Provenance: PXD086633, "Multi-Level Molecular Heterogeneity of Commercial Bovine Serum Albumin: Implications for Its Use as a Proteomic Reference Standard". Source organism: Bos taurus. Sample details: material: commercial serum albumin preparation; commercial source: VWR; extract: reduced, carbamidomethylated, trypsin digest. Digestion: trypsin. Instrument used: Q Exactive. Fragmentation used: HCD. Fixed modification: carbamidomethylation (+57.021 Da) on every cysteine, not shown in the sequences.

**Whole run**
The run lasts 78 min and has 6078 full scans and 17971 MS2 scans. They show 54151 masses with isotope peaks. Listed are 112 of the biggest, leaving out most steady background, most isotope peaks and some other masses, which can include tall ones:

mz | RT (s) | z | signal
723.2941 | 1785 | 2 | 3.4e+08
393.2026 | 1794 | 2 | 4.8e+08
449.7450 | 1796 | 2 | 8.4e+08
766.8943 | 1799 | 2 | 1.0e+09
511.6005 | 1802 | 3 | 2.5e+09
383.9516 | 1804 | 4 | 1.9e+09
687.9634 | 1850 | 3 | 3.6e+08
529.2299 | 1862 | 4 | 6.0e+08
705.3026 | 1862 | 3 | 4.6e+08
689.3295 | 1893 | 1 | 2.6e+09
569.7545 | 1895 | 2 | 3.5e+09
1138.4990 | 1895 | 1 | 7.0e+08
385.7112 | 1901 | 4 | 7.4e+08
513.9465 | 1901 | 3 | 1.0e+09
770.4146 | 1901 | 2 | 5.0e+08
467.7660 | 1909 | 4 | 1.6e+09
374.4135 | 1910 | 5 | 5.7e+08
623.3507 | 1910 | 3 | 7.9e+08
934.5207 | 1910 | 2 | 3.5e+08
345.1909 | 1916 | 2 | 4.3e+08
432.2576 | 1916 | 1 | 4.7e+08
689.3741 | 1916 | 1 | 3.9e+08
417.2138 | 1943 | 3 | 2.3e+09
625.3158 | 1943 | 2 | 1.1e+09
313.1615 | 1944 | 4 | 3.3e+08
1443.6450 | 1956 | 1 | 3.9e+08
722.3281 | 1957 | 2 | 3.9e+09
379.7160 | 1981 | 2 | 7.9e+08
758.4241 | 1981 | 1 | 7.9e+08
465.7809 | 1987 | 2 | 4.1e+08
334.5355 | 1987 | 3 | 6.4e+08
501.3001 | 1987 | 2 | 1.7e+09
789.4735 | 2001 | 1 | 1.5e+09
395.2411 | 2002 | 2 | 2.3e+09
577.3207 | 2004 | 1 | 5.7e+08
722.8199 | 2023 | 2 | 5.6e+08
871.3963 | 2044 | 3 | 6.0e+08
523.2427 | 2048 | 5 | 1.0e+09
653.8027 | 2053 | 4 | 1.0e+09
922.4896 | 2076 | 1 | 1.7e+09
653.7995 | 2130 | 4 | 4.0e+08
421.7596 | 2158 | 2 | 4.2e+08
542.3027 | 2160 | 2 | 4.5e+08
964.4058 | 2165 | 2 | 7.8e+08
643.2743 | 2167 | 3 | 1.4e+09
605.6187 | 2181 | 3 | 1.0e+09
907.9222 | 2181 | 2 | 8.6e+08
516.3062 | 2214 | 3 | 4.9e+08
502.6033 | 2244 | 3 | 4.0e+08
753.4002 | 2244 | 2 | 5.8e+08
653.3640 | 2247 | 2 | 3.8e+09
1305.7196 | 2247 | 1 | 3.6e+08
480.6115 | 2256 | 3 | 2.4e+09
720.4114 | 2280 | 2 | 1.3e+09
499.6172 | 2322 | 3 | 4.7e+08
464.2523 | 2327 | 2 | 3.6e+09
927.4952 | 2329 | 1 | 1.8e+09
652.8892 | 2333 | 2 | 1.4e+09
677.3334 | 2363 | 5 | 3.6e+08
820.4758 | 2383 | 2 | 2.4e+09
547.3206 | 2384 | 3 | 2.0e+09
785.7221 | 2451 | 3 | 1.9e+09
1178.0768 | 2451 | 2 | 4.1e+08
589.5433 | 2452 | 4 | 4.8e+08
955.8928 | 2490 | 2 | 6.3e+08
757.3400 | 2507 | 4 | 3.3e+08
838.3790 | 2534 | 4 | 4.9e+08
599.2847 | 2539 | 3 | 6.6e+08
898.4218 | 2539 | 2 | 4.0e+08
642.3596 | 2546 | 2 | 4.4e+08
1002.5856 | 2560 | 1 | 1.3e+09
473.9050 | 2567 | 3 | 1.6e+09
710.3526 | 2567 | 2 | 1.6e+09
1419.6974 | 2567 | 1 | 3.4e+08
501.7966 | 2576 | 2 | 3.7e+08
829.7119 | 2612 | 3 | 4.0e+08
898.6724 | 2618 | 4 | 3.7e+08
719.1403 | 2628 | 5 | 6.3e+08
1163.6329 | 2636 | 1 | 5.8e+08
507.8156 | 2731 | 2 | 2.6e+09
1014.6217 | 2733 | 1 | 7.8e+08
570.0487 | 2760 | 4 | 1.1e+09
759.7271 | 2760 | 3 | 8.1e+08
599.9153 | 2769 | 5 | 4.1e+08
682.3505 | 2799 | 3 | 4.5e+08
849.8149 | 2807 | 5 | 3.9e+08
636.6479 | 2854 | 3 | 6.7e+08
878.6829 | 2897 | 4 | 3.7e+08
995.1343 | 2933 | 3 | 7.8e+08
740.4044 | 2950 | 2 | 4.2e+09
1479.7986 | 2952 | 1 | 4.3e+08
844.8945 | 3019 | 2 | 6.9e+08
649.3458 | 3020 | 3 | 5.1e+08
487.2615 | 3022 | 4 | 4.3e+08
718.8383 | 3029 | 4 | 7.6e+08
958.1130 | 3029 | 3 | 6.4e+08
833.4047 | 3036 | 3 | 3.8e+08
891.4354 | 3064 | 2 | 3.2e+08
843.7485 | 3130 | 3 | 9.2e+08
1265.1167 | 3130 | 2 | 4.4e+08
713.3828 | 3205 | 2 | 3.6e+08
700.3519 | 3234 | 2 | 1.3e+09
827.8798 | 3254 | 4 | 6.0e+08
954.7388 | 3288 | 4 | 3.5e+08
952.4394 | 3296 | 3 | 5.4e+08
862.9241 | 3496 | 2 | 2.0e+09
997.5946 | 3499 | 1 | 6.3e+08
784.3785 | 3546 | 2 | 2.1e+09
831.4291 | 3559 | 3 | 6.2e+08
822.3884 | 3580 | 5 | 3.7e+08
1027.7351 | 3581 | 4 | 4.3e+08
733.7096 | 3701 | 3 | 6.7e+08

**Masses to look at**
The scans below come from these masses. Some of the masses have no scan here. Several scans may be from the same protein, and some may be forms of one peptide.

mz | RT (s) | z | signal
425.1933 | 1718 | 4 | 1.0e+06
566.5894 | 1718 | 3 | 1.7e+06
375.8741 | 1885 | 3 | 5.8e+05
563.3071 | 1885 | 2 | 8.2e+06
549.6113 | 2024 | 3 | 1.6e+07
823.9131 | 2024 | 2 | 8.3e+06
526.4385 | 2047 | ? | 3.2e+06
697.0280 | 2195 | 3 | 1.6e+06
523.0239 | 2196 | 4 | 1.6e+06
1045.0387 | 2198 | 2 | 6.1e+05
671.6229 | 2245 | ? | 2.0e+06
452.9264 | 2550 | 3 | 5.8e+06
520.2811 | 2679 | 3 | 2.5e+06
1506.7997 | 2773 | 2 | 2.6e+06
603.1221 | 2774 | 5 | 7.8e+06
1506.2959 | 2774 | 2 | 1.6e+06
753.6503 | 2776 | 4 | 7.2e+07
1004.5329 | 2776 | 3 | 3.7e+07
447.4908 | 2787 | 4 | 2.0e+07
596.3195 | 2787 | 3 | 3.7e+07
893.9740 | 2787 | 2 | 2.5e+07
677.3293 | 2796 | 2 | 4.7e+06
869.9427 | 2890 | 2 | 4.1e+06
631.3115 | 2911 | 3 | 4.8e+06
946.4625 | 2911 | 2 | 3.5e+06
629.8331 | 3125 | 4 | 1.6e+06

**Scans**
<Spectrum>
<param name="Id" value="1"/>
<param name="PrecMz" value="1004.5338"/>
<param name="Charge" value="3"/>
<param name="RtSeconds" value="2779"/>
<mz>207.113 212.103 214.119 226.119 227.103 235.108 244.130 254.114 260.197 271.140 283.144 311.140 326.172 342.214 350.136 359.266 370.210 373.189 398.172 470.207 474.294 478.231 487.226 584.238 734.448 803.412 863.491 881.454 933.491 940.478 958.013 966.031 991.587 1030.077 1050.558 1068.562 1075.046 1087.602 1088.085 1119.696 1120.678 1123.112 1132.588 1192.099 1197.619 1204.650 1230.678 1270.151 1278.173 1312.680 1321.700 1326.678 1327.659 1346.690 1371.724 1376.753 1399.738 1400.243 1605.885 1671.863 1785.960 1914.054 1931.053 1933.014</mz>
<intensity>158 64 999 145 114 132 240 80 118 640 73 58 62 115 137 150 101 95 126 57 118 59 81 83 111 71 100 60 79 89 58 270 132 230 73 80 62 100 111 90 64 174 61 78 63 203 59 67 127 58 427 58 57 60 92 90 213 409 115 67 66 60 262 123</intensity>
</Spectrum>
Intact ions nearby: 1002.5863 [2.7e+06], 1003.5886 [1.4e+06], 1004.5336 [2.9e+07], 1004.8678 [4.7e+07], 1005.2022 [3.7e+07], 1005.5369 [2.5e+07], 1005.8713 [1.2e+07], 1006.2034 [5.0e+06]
Interpretation: NVGVSFYADKPEVTQEQKKEFLDVIK, 99%
Matched peaks:
* 207.113 = internal-SF-CO
* 214.119 = b2
* 227.103 = internal-PE
* 235.108 = internal-SF
* 244.130 = internal-DK
* 254.114 = b3-NH3
* 260.197 = y2
* 271.140 = b3
* 283.144 = internal-FY-CO
* 311.140 = internal-FY
* 326.172 = internal-PEV
* 342.214 = a4
* 350.136 = internal-YAD
* 359.266 = y3
* 370.210 = b4
* 398.172 = internal-SFY
* 474.294 = y4
* 478.231 = internal-YADK
* 734.448 = y6
* 863.491 = y7
* 933.491 = y24+++
* 966.031 = y16++
* 991.587 = y8
* 1030.077 = y17++
* 1075.046 = b19++
* 1087.602 = y18++
* 1123.112 = y19++
* 1204.650 = y20++
* 1278.173 = y21++
* 1312.680 = y22-H2O++
* 1321.700 = y22++
* 1399.738 = y24++
* 1400.243 = y24++ isotope
* 1605.885 = y13
* 1931.053 = y16

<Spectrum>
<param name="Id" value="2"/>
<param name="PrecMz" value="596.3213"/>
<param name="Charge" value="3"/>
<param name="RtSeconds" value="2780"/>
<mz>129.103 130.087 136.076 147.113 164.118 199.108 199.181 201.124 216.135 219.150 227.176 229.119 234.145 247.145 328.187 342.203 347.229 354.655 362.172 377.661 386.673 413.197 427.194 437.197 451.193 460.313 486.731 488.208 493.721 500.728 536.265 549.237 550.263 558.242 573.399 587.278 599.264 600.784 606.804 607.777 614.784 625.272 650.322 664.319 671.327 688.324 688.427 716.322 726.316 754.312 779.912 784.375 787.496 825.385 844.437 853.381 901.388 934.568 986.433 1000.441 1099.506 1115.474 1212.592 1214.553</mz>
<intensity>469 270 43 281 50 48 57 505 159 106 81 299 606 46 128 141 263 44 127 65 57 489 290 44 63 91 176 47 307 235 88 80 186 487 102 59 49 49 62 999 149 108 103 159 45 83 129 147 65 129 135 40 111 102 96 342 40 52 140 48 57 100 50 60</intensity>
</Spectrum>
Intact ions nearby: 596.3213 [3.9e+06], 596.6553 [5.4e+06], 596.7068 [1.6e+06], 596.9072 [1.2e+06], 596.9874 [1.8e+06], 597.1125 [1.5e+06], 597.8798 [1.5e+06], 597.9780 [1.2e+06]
Interpretation: VESDREHFVDLLLSK, 99%
Matched peaks:
* 129.103 = y1-H2O
* 130.087 = y1-NH3
* 147.113 = y1
* 199.181 = internal-LL-CO
* 201.124 = a2
* 216.135 = y2-H2O
* 219.150 = internal-FV-CO
* 227.176 = internal-LL
* 229.119 = b2
* 234.145 = y2
* 247.145 = internal-FV
* 328.187 = internal-VDL
* 342.203 = internal-DLL
* 347.229 = y3
* 362.172 = internal-FVD
* 427.194 = b7++
* 460.313 = y4
* 488.208 = internal-ESDR
* 500.728 = b8++
* 550.263 = b9++
* 573.399 = y5
* 587.278 = b5
* 599.264 = b10-NH3++
* 607.777 = b10++
* 664.319 = b11++
* 688.324 = a6
* 688.427 = y6
* 716.322 = b6
* 779.912 = y13++
* 787.496 = y7
* 825.385 = a7
* 844.437 = y14++
* 853.381 = b7
* 934.568 = y8
* 1000.441 = b8
* 1214.553 = b10

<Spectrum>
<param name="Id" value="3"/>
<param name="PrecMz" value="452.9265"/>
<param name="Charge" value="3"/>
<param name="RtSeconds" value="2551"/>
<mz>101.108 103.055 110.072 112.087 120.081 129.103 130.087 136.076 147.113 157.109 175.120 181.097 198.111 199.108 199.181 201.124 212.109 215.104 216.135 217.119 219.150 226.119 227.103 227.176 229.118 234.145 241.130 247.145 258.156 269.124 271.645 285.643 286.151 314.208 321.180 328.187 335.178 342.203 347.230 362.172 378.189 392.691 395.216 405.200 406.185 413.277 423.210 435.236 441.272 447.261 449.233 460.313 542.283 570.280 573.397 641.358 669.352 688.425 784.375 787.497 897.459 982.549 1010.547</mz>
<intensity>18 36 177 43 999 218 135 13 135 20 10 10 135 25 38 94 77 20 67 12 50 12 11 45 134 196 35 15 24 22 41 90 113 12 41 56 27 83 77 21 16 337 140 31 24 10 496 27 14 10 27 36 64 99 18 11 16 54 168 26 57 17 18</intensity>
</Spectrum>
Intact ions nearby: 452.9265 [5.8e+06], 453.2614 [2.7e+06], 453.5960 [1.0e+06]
Relative to scan 2, the neutral mass is about 430.18 Da lighter. Recurring here: scan 2's y1, y2, y3, y4, y5, y6 and y7. Moved by the same mass, divided by the ion's charge: that scan's b7++ to 212.109 (b3++ here), b8++ to 285.643 (b4++ here), b9++ to 335.178 (b5++ here), b10 to 784.375 (b6 here), b10++ to 392.691 (b6++ here).
Interpretation: REHFVDLLLSK, 99%
Matched peaks:
* 101.108 = Imm-K
* 110.072 = Imm-H
* 112.087 = Imm-R-NH3
* 120.081 = Imm-F
* 129.103 = y1-H2O
* 130.087 = y1-NH3
* 147.113 = y1
* 199.181 = internal-LL-CO
* 201.124 = internal-LS
* 212.109 = b3++
* 215.104 = internal-VD
* 216.135 = y2-H2O
* 217.119 = y2-NH3
* 219.150 = internal-FV-CO
* 227.176 = internal-LL
* 229.118 = internal-DL
* 234.145 = y2
* 247.145 = internal-FV
* 258.156 = a2
* 269.124 = b2-NH3
* 285.643 = b4++
* 286.151 = b2
* 314.208 = internal-LLS
* 328.187 = internal-VDL
* 335.178 = b5++
* 342.203 = internal-DLL
* 347.230 = y3
* 362.172 = internal-FVD
* 392.691 = b6++
* 395.216 = a3
* 405.200 = b3-H2O
* 406.185 = b3-NH3
* 423.210 = b3
* 441.272 = internal-VDLL
* 449.233 = b7++
* 460.313 = y4
* 542.283 = a4
* 570.280 = b4
* 573.397 = y5
* 669.352 = b5
* 688.425 = y6
* 784.375 = b6
* 787.497 = y7
* 897.459 = b7
* 982.549 = a8
* 1010.547 = b8

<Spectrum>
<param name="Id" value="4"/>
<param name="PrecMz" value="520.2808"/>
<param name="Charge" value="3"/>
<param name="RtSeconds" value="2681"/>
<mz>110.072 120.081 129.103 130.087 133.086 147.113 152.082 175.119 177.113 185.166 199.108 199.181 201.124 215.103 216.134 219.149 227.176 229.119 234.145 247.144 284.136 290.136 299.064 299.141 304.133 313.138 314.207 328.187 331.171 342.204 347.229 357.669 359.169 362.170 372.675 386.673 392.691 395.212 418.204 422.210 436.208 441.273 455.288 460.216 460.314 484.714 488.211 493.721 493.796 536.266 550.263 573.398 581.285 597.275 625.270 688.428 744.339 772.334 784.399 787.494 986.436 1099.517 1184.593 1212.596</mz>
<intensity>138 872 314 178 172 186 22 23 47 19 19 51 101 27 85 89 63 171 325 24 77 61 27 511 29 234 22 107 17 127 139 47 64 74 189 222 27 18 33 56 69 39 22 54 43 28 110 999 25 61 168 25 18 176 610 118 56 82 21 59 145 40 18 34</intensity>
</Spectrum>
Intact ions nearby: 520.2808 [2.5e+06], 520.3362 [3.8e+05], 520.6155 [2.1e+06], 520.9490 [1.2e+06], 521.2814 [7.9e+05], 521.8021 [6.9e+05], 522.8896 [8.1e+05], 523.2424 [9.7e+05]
Compared with scan 3, the neutral mass is about 202.06 Da heavier. The peaks in common include scan 3's y1, y2, y3, y4, y5, y6 and y7. Moved by the same mass, divided by the ion's charge: that scan's b2 to 488.211 (b4 here), b3 to 625.270 (b5 here), b3++ to 313.138 (b5++ here), b4 to 772.334 (b6 here), b4++ to 386.673 (b6++ here).
Interpretation: SDREHFVDLLLSK, 99%
Matched peaks:
* 110.072 = Imm-H
* 120.081 = Imm-F
* 129.103 = y1-H2O
* 130.087 = y1-NH3
* 147.113 = y1
* 199.181 = internal-LL-CO
* 201.124 = internal-LS
* 215.103 = internal-VD
* 216.134 = y2-H2O
* 219.149 = internal-FV-CO
* 227.176 = internal-LL
* 229.119 = internal-DL
* 234.145 = y2
* 247.144 = internal-FV
* 304.133 = b5-H2O++
* 313.138 = b5++
* 314.207 = internal-LLS
* 328.187 = internal-VDL
* 331.171 = a3
* 342.204 = internal-DLL
* 347.229 = y3
* 359.169 = b3
* 362.170 = internal-FVD
* 386.673 = b6++
* 436.208 = b7++
* 441.273 = internal-VDLL
* 455.288 = internal-DLLL
* 460.216 = a4
* 460.314 = y4
* 484.714 = b8-H2O++
* 488.211 = b4
* 493.721 = b8++
* 550.263 = b9++
* 573.398 = y5
* 597.275 = a5
* 625.270 = b5
* 688.428 = y6
* 744.339 = a6
* 772.334 = b6
* 787.494 = y7
* 986.436 = b8
* 1099.517 = b9
* 1212.596 = b10

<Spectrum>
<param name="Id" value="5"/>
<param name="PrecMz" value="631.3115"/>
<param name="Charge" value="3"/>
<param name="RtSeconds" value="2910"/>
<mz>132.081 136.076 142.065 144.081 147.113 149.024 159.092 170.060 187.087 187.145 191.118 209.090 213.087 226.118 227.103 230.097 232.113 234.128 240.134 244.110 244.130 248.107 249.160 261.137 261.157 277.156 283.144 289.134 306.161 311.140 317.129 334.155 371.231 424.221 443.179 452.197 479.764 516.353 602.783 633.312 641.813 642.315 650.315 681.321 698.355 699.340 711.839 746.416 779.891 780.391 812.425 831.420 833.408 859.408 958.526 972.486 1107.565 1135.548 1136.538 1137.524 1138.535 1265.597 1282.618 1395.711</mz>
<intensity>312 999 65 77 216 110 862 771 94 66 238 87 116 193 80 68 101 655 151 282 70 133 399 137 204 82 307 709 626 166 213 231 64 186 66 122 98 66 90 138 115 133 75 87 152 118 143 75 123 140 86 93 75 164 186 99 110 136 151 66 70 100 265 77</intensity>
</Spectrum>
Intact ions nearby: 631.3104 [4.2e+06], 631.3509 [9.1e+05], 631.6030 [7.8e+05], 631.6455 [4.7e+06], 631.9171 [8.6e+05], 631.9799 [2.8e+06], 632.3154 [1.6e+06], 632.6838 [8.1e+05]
Interpretation: WFYIGSAFRNPEYNK, 99%
Matched peaks:
* 136.076 = Imm-Y
* 147.113 = y1
* 159.092 = Imm-W
* 244.130 = y2-NH3
* 261.157 = y2
* 306.161 = a2
* 334.155 = b2
* 424.221 = y3
* 641.813 = y11++
* 642.315 = y11++ isotope
* 650.315 = y5
* 698.355 = y12++
* 779.891 = y13++
* 780.391 = y13++ isotope
* 1265.597 = y11-NH3
* 1282.618 = y11
* 1395.711 = y12

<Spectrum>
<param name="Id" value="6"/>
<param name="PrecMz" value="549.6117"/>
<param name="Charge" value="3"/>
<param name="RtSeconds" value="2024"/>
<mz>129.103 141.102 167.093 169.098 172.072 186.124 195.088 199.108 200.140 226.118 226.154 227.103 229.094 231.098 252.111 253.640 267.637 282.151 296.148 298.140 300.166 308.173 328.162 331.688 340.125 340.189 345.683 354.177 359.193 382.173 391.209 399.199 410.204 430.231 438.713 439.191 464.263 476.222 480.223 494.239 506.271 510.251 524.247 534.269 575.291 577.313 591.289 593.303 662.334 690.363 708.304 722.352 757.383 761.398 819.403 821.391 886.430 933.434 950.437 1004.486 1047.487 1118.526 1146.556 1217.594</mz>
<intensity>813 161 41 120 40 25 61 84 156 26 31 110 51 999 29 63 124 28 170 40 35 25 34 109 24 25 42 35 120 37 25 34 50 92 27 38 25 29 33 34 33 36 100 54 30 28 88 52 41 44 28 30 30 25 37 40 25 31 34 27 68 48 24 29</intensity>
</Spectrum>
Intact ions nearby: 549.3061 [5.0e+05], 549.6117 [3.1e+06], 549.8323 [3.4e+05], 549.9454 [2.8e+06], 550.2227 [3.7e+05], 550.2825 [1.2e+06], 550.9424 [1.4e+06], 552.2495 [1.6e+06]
Interpretation: APELGHGVEGGNVAKPD, 99%
Matched peaks:
* 141.102 = a2
* 169.098 = b2
* 229.094 = internal-GGN
* 231.098 = y2
* 252.111 = internal-GHG
* 298.140 = b3
* 308.173 = internal-LGH
* 328.162 = internal-GGNV
* 340.189 = internal-PEL
* 359.193 = y3
* 430.231 = y4
* 534.269 = internal-PELGH
* 591.289 = internal-PELGHG
* 662.334 = b7
* 757.383 = y8
* 761.398 = b8
* 886.430 = y9
* 1004.486 = b11
* 1118.526 = b12
* 1217.594 = b13

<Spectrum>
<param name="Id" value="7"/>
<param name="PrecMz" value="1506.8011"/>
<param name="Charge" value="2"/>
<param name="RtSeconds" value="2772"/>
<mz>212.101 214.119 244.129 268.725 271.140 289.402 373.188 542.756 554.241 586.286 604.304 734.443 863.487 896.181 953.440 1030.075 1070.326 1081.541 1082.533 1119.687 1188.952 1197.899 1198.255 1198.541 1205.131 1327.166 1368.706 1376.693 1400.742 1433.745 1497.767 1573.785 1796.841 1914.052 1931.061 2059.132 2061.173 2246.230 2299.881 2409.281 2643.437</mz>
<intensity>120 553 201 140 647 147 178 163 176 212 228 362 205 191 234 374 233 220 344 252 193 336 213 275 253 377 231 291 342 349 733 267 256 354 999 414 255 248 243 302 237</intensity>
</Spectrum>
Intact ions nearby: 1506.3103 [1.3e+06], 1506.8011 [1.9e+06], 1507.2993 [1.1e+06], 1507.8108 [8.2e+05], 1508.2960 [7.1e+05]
Interpretation: NVGVSFYADKPEVTQEQKKEFLDVIK picked at isotope +1, 90%
Matched peaks:
* 214.119 = b2
* 244.129 = internal-DK
* 271.140 = b3
* 604.304 = b6
* 734.443 = y6
* 863.487 = y7
* 953.440 = b9
* 1030.075 = y17++
* 1081.541 = b10
* 1119.687 = y9
* 1327.166 = b23++
* 1376.693 = b24++
* 1497.767 = precursor-NH3++
* 1914.052 = y16-NH3
* 1931.061 = y16
* 2059.132 = y17

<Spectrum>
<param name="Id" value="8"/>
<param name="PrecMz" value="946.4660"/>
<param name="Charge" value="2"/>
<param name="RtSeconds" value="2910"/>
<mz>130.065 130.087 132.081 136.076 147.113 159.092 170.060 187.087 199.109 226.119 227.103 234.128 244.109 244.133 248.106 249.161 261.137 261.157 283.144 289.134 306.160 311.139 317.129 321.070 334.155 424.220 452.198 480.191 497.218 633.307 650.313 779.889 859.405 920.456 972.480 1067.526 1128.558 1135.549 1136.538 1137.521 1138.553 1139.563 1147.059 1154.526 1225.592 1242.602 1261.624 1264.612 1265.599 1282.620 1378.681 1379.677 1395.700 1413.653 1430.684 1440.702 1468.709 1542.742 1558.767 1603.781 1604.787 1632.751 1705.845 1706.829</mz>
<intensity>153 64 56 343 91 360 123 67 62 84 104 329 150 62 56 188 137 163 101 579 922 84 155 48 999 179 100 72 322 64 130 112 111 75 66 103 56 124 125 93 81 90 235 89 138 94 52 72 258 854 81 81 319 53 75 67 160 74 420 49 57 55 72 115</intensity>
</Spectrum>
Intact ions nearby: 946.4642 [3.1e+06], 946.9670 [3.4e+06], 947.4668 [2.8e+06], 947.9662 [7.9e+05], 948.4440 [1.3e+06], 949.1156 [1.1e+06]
Same neutral mass as scan 5, at another charge and at about the same time. The peaks in common include scan 5's b2, y1, y2, y3, y5, y11, y12 and y13++.
Interpretation: WFYIGSAFRNPEYNK, 99%
Matched peaks:
* 130.087 = y1-NH3
* 136.076 = Imm-Y
* 147.113 = y1
* 159.092 = Imm-W
* 199.109 = internal-PE-CO
* 227.103 = internal-PE
* 244.133 = y2-NH3
* 261.157 = y2
* 283.144 = internal-FY-CO
* 306.160 = a2
* 311.139 = internal-FY
* 334.155 = b2
* 424.220 = y3
* 497.218 = b3
* 633.307 = y11-NH3++
* 650.313 = y5
* 779.889 = y13++
* 920.456 = y7
* 972.480 = b8
* 1067.526 = y8
* 1128.558 = b9
* 1138.553 = y9
* 1139.563 = y9 isotope
* 1225.592 = y10
* 1242.602 = b10
* 1264.612 = y11-H2O
* 1265.599 = y11-NH3
* 1282.620 = y11
* 1378.681 = y12-NH3
* 1379.677 = y12-NH3 isotope
* 1395.700 = y12
* 1440.702 = a12
* 1468.709 = b12
* 1558.767 = y13
* 1705.845 = y14

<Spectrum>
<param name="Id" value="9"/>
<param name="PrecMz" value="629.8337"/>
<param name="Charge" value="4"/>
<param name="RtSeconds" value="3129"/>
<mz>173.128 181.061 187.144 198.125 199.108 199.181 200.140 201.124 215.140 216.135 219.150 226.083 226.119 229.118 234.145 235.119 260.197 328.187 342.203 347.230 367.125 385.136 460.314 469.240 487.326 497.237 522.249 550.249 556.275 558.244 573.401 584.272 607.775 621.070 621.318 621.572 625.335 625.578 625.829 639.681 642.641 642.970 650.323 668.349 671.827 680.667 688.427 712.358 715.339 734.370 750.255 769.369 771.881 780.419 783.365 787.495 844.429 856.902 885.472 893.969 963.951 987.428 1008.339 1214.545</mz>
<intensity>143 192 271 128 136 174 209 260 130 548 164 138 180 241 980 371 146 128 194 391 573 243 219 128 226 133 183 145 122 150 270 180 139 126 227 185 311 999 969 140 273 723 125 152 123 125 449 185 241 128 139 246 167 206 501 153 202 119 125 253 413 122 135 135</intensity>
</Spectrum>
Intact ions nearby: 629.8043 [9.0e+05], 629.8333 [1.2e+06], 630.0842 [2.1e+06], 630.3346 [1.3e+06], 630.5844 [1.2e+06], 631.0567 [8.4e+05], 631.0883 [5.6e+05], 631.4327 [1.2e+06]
Interpretation: QN[+0.9840]GTLSKVESDREHFVDLLLSK, 35%
Matched peaks:
* 173.128 = internal-LS-CO
* 187.144 = internal-TL-CO
* 201.124 = internal-LS
* 215.140 = internal-TL
* 216.135 = y2-H2O
* 226.083 = b2-H2O
* 229.118 = internal-VE
* 234.145 = y2
* 328.187 = internal-VDL
* 342.203 = internal-DLL
* 347.230 = y3
* 385.136 = b4-NH3
* 460.314 = y4
* 497.237 = b5-H2O
* 573.401 = y5
* 584.272 = b6-H2O
* 625.335 = precursor-H2O++++
* 625.578 = precursor-NH3++++
* 625.829 = precursor-NH3++++ isotope
* 688.427 = y6
* 712.358 = b7-H2O
* 783.365 = b14-NH3++
* 787.495 = y7
* 856.902 = b15-NH3++
* 893.969 = y15++
* 963.951 = b17-NH3++

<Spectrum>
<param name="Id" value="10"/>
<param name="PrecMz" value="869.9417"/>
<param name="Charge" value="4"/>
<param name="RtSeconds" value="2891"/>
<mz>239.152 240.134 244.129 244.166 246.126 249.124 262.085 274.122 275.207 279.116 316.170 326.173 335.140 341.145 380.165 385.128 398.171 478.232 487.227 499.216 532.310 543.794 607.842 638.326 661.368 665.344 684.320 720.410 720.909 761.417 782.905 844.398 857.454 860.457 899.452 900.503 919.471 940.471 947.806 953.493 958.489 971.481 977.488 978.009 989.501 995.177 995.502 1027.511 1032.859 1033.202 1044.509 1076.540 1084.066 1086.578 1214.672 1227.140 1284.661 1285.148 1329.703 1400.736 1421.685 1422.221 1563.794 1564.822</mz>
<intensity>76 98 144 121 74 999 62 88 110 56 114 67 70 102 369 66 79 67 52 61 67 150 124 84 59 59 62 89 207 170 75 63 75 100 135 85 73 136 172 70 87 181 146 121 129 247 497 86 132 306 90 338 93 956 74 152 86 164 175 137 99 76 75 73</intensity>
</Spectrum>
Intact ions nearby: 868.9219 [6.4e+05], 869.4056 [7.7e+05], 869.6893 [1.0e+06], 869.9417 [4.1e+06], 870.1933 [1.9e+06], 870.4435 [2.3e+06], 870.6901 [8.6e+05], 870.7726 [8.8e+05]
Interpretation: TFMLAASWN[+0.9840]GTKNVGVSFYADKPEVTQEQKK picked at isotope +1, 80% / TFMLAASWNGTKNVGVSFYADKPEVTQEQKK picked at isotope +2, 10%
The extra dalton could be deamidation or an isotope peak.
Matched peaks, taking the likeliest candidate:
* 244.129 = internal-DK
* 249.124 = b2
* 275.207 = y2
* 279.116 = internal-FM
* 316.170 = internal-MLA
* 326.173 = internal-PEV
* 380.165 = b3
* 398.171 = internal-SFY
* 478.232 = internal-YADK
* 532.310 = y4
* 543.794 = y9++
* 607.842 = y10++
* 684.320 = internal-PEVTQE
* 761.417 = y6
* 899.452 = y15++
* 940.471 = y16-NH3++
* 947.806 = y25+++
* 971.481 = y26+++
* 977.488 = y17++
* 995.177 = y27+++
* 1032.859 = y28+++
* 1033.202 = y28+++ isotope
* 1076.540 = y29+++
* 1084.066 = y19++
* 1086.578 = y9
* 1214.672 = y10
* 1227.140 = y22++
* 1284.661 = y23++
* 1329.703 = y11
* 1400.736 = y12
* 1563.794 = y13

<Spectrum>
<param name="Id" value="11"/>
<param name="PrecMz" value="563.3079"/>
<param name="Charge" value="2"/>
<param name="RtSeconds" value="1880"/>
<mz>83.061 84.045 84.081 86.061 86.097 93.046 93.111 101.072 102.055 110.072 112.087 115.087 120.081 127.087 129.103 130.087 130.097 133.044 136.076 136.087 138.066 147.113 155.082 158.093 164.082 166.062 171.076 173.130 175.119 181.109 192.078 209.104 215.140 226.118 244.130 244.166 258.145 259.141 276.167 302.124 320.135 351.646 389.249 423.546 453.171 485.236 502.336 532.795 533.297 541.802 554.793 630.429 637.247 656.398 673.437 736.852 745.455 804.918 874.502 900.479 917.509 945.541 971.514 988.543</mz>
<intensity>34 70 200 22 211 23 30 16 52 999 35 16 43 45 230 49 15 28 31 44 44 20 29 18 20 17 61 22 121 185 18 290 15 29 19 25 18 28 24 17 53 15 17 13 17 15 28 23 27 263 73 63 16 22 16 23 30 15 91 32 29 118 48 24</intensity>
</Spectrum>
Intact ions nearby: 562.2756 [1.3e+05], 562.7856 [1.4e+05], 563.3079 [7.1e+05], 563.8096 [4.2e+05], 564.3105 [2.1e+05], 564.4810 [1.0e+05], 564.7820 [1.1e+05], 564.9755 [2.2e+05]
Interpretation: HAEDK[+43.0058]LITR, 90%
Matched peaks:
* 84.045 = Imm-E-H2O
* 86.097 = Imm-L/I
* 102.055 = Imm-E
* 110.072 = Imm-H
* 112.087 = Imm-R-NH3
* 158.093 = y1-NH3
* 175.119 = y1
* 181.109 = a2
* 209.104 = b2
* 215.140 = internal-IT
* 259.141 = y2-NH3
* 276.167 = y2
* 320.135 = b3-H2O
* 389.249 = y3
* 453.171 = b4
* 502.336 = y4
* 554.793 = precursor-NH3++
* 673.437 = y5
* 900.479 = y7-NH3
* 917.509 = y7
* 971.514 = y8-NH3
* 988.543 = y8

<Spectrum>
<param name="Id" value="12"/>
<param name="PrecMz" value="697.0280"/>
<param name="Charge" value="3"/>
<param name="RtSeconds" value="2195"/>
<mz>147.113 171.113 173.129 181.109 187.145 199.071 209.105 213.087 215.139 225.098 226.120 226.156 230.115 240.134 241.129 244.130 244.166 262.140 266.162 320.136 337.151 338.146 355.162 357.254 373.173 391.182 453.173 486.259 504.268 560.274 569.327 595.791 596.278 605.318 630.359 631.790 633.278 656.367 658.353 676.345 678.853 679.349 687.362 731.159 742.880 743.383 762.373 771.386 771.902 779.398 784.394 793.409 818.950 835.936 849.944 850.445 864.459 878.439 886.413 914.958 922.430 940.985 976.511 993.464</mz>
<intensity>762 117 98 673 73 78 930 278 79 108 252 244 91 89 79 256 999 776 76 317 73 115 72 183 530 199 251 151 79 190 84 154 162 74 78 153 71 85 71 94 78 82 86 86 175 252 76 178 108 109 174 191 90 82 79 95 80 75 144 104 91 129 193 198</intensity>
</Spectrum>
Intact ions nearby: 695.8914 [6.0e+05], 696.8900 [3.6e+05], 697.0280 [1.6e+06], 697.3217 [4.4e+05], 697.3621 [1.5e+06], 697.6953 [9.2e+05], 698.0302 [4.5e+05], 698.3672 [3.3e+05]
Interpretation: HAEDKLITREYQTIEDK, 99%
Matched peaks:
* 147.113 = y1
* 181.109 = a2
* 187.145 = internal-IT-CO
* 209.105 = b2
* 215.139 = internal-IT
* 230.115 = internal-QT
* 244.130 = y2-H2O
* 262.140 = y2
* 320.136 = b3-H2O
* 338.146 = b3
* 373.173 = y3-H2O
* 391.182 = y3
* 453.173 = b4
* 486.259 = y4-H2O
* 504.268 = y4
* 605.318 = y5
* 676.345 = b6-H2O
* 678.853 = b11++
* 679.349 = b11++ isotope
* 742.880 = b12++
* 743.383 = b12++ isotope
* 784.394 = b13-H2O++
* 793.409 = b13++
* 818.950 = y13++
* 849.944 = b14++
* 850.445 = b14++ isotope
* 878.439 = y7-H2O
* 940.985 = y15++
* 976.511 = y16++

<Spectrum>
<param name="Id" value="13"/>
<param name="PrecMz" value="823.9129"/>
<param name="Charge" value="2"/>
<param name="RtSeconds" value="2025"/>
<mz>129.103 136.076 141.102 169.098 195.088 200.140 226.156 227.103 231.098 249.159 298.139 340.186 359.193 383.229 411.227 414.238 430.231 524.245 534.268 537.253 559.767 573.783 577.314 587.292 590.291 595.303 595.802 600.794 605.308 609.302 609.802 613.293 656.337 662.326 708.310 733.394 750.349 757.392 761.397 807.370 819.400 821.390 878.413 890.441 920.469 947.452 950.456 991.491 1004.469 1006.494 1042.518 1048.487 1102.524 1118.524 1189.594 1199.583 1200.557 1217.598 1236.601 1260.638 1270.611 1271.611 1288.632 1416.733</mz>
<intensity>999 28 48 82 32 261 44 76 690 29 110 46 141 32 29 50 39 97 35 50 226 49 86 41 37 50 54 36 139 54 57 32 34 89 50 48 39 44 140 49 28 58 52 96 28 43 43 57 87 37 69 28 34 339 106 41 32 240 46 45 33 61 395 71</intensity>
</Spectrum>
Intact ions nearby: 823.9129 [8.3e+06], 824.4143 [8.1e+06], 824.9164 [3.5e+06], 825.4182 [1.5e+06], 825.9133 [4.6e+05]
The same neutral mass as scan 6, in a different charge state and at about the same time. Shared peaks include that scan's b7, b8, b12, b13, y2, y3, y4 and y8.
Interpretation: APELGHGVEGGNVAKPD, 99%
Matched peaks:
* 141.102 = a2
* 169.098 = b2
* 195.088 = internal-GH
* 200.140 = internal-AK
* 226.156 = internal-KP
* 227.103 = internal-PE
* 231.098 = y2
* 298.139 = b3
* 340.186 = internal-PEL
* 359.193 = y3
* 383.229 = a4
* 411.227 = b4
* 430.231 = y4
* 534.268 = internal-PELGH
* 559.767 = b12++
* 577.314 = a6
* 587.292 = b6-H2O
* 590.291 = y12++
* 600.794 = b13-NH3++
* 605.308 = b6
* 609.302 = b13++
* 609.802 = y13-H2O++
* 662.326 = b7
* 757.392 = y8
* 761.397 = b8
* 890.441 = b9
* 947.452 = b10
* 1042.518 = y11
* 1118.524 = b12
* 1189.594 = a13
* 1199.583 = b13-H2O
* 1200.557 = b13-NH3
* 1217.598 = b13
* 1236.601 = y13
* 1260.638 = a14
* 1270.611 = b14-H2O
* 1271.611 = b14-NH3
* 1288.632 = b14
* 1416.733 = b15

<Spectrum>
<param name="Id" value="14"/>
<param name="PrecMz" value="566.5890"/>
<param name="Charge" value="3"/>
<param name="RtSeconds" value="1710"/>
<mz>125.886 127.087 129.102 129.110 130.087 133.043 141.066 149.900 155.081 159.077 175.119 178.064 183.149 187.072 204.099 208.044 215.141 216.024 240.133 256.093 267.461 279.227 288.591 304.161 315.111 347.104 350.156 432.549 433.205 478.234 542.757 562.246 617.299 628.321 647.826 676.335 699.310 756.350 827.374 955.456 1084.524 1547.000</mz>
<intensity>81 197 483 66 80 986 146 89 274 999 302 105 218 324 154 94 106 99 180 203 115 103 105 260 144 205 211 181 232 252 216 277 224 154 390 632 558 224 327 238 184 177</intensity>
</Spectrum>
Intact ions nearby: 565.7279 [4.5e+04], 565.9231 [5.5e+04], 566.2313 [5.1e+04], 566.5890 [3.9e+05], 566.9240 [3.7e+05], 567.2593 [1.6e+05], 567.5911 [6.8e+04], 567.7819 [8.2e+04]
Interpretation: DACGPLEKQHEEER, 99%
Matched peaks:
* 127.087 = internal-GP-CO
* 133.043 = Imm-C(cam)
* 155.081 = internal-GP
* 159.077 = a2
* 175.119 = y1
* 187.072 = b2
* 304.161 = y2
* 315.111 = internal-CGP
* 347.104 = b3
* 350.156 = y5++
* 433.205 = y3
* 478.234 = y7++
* 542.757 = y8++
* 562.246 = y4
* 647.826 = y10++
* 676.335 = y11++
* 699.310 = y5
* 756.350 = y12++
* 827.374 = y6
* 955.456 = y7

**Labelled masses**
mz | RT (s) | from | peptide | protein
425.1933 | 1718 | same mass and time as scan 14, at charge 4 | DACGPLEKQHEEER | ORM1
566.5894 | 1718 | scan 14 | DACGPLEKQHEEER | ORM1
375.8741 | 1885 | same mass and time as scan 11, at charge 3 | HAEDK[+43.0058]LITR | ORM1
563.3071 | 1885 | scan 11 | HAEDK[+43.0058]LITR | ORM1
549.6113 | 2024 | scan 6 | APELGHGVEGGNVAKPD | HPX
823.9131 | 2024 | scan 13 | APELGHGVEGGNVAKPD | HPX
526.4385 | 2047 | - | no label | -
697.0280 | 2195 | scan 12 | HAEDKLITREYQTIEDK | ORM1
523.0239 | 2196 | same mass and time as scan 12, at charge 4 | HAEDKLITREYQTIEDK | ORM1
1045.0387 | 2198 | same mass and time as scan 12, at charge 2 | HAEDKLITREYQTIEDK | ORM1
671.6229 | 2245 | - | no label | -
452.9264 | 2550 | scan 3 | REHFVDLLLSK | ORM1
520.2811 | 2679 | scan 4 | SDREHFVDLLLSK | ORM1
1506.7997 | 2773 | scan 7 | NVGVSFYADKPEVTQEQKKEFLDVIK picked at isotope +1 | ORM1
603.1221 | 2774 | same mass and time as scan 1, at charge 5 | NVGVSFYADKPEVTQEQKKEFLDVIK | ORM1
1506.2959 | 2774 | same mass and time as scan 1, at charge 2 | NVGVSFYADKPEVTQEQKKEFLDVIK | ORM1
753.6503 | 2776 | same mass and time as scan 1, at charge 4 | NVGVSFYADKPEVTQEQKKEFLDVIK | ORM1
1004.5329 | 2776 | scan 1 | NVGVSFYADKPEVTQEQKKEFLDVIK | ORM1
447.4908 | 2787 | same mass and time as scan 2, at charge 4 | VESDREHFVDLLLSK | ORM1
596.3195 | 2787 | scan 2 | VESDREHFVDLLLSK | ORM1
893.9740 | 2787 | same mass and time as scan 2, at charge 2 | VESDREHFVDLLLSK | ORM1
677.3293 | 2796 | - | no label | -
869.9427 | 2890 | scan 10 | TFMLAASWN[+0.9840]GTKNVGVSFYADKPEVTQEQKK picked at isotope +1 (uncertain) | ORM1
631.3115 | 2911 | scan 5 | WFYIGSAFRNPEYNK | ORM1
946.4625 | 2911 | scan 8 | WFYIGSAFRNPEYNK | ORM1
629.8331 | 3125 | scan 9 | QN[+0.9840]GTLSKVESDREHFVDLLLSK (only a guess) | ORM1, if the peptide is right

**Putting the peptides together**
- Scans 1, 2, 3, 4, 5, 7, 8, 10, 11, 12 and 14: 9 peptides of Alpha-1-acid glycoprotein (ORM1, Q3SZR3). These scans cover residues 44-58, 74-90, 110-124, 128-165 and 182-195 of its 202 residues. Scan 9 may belong here too.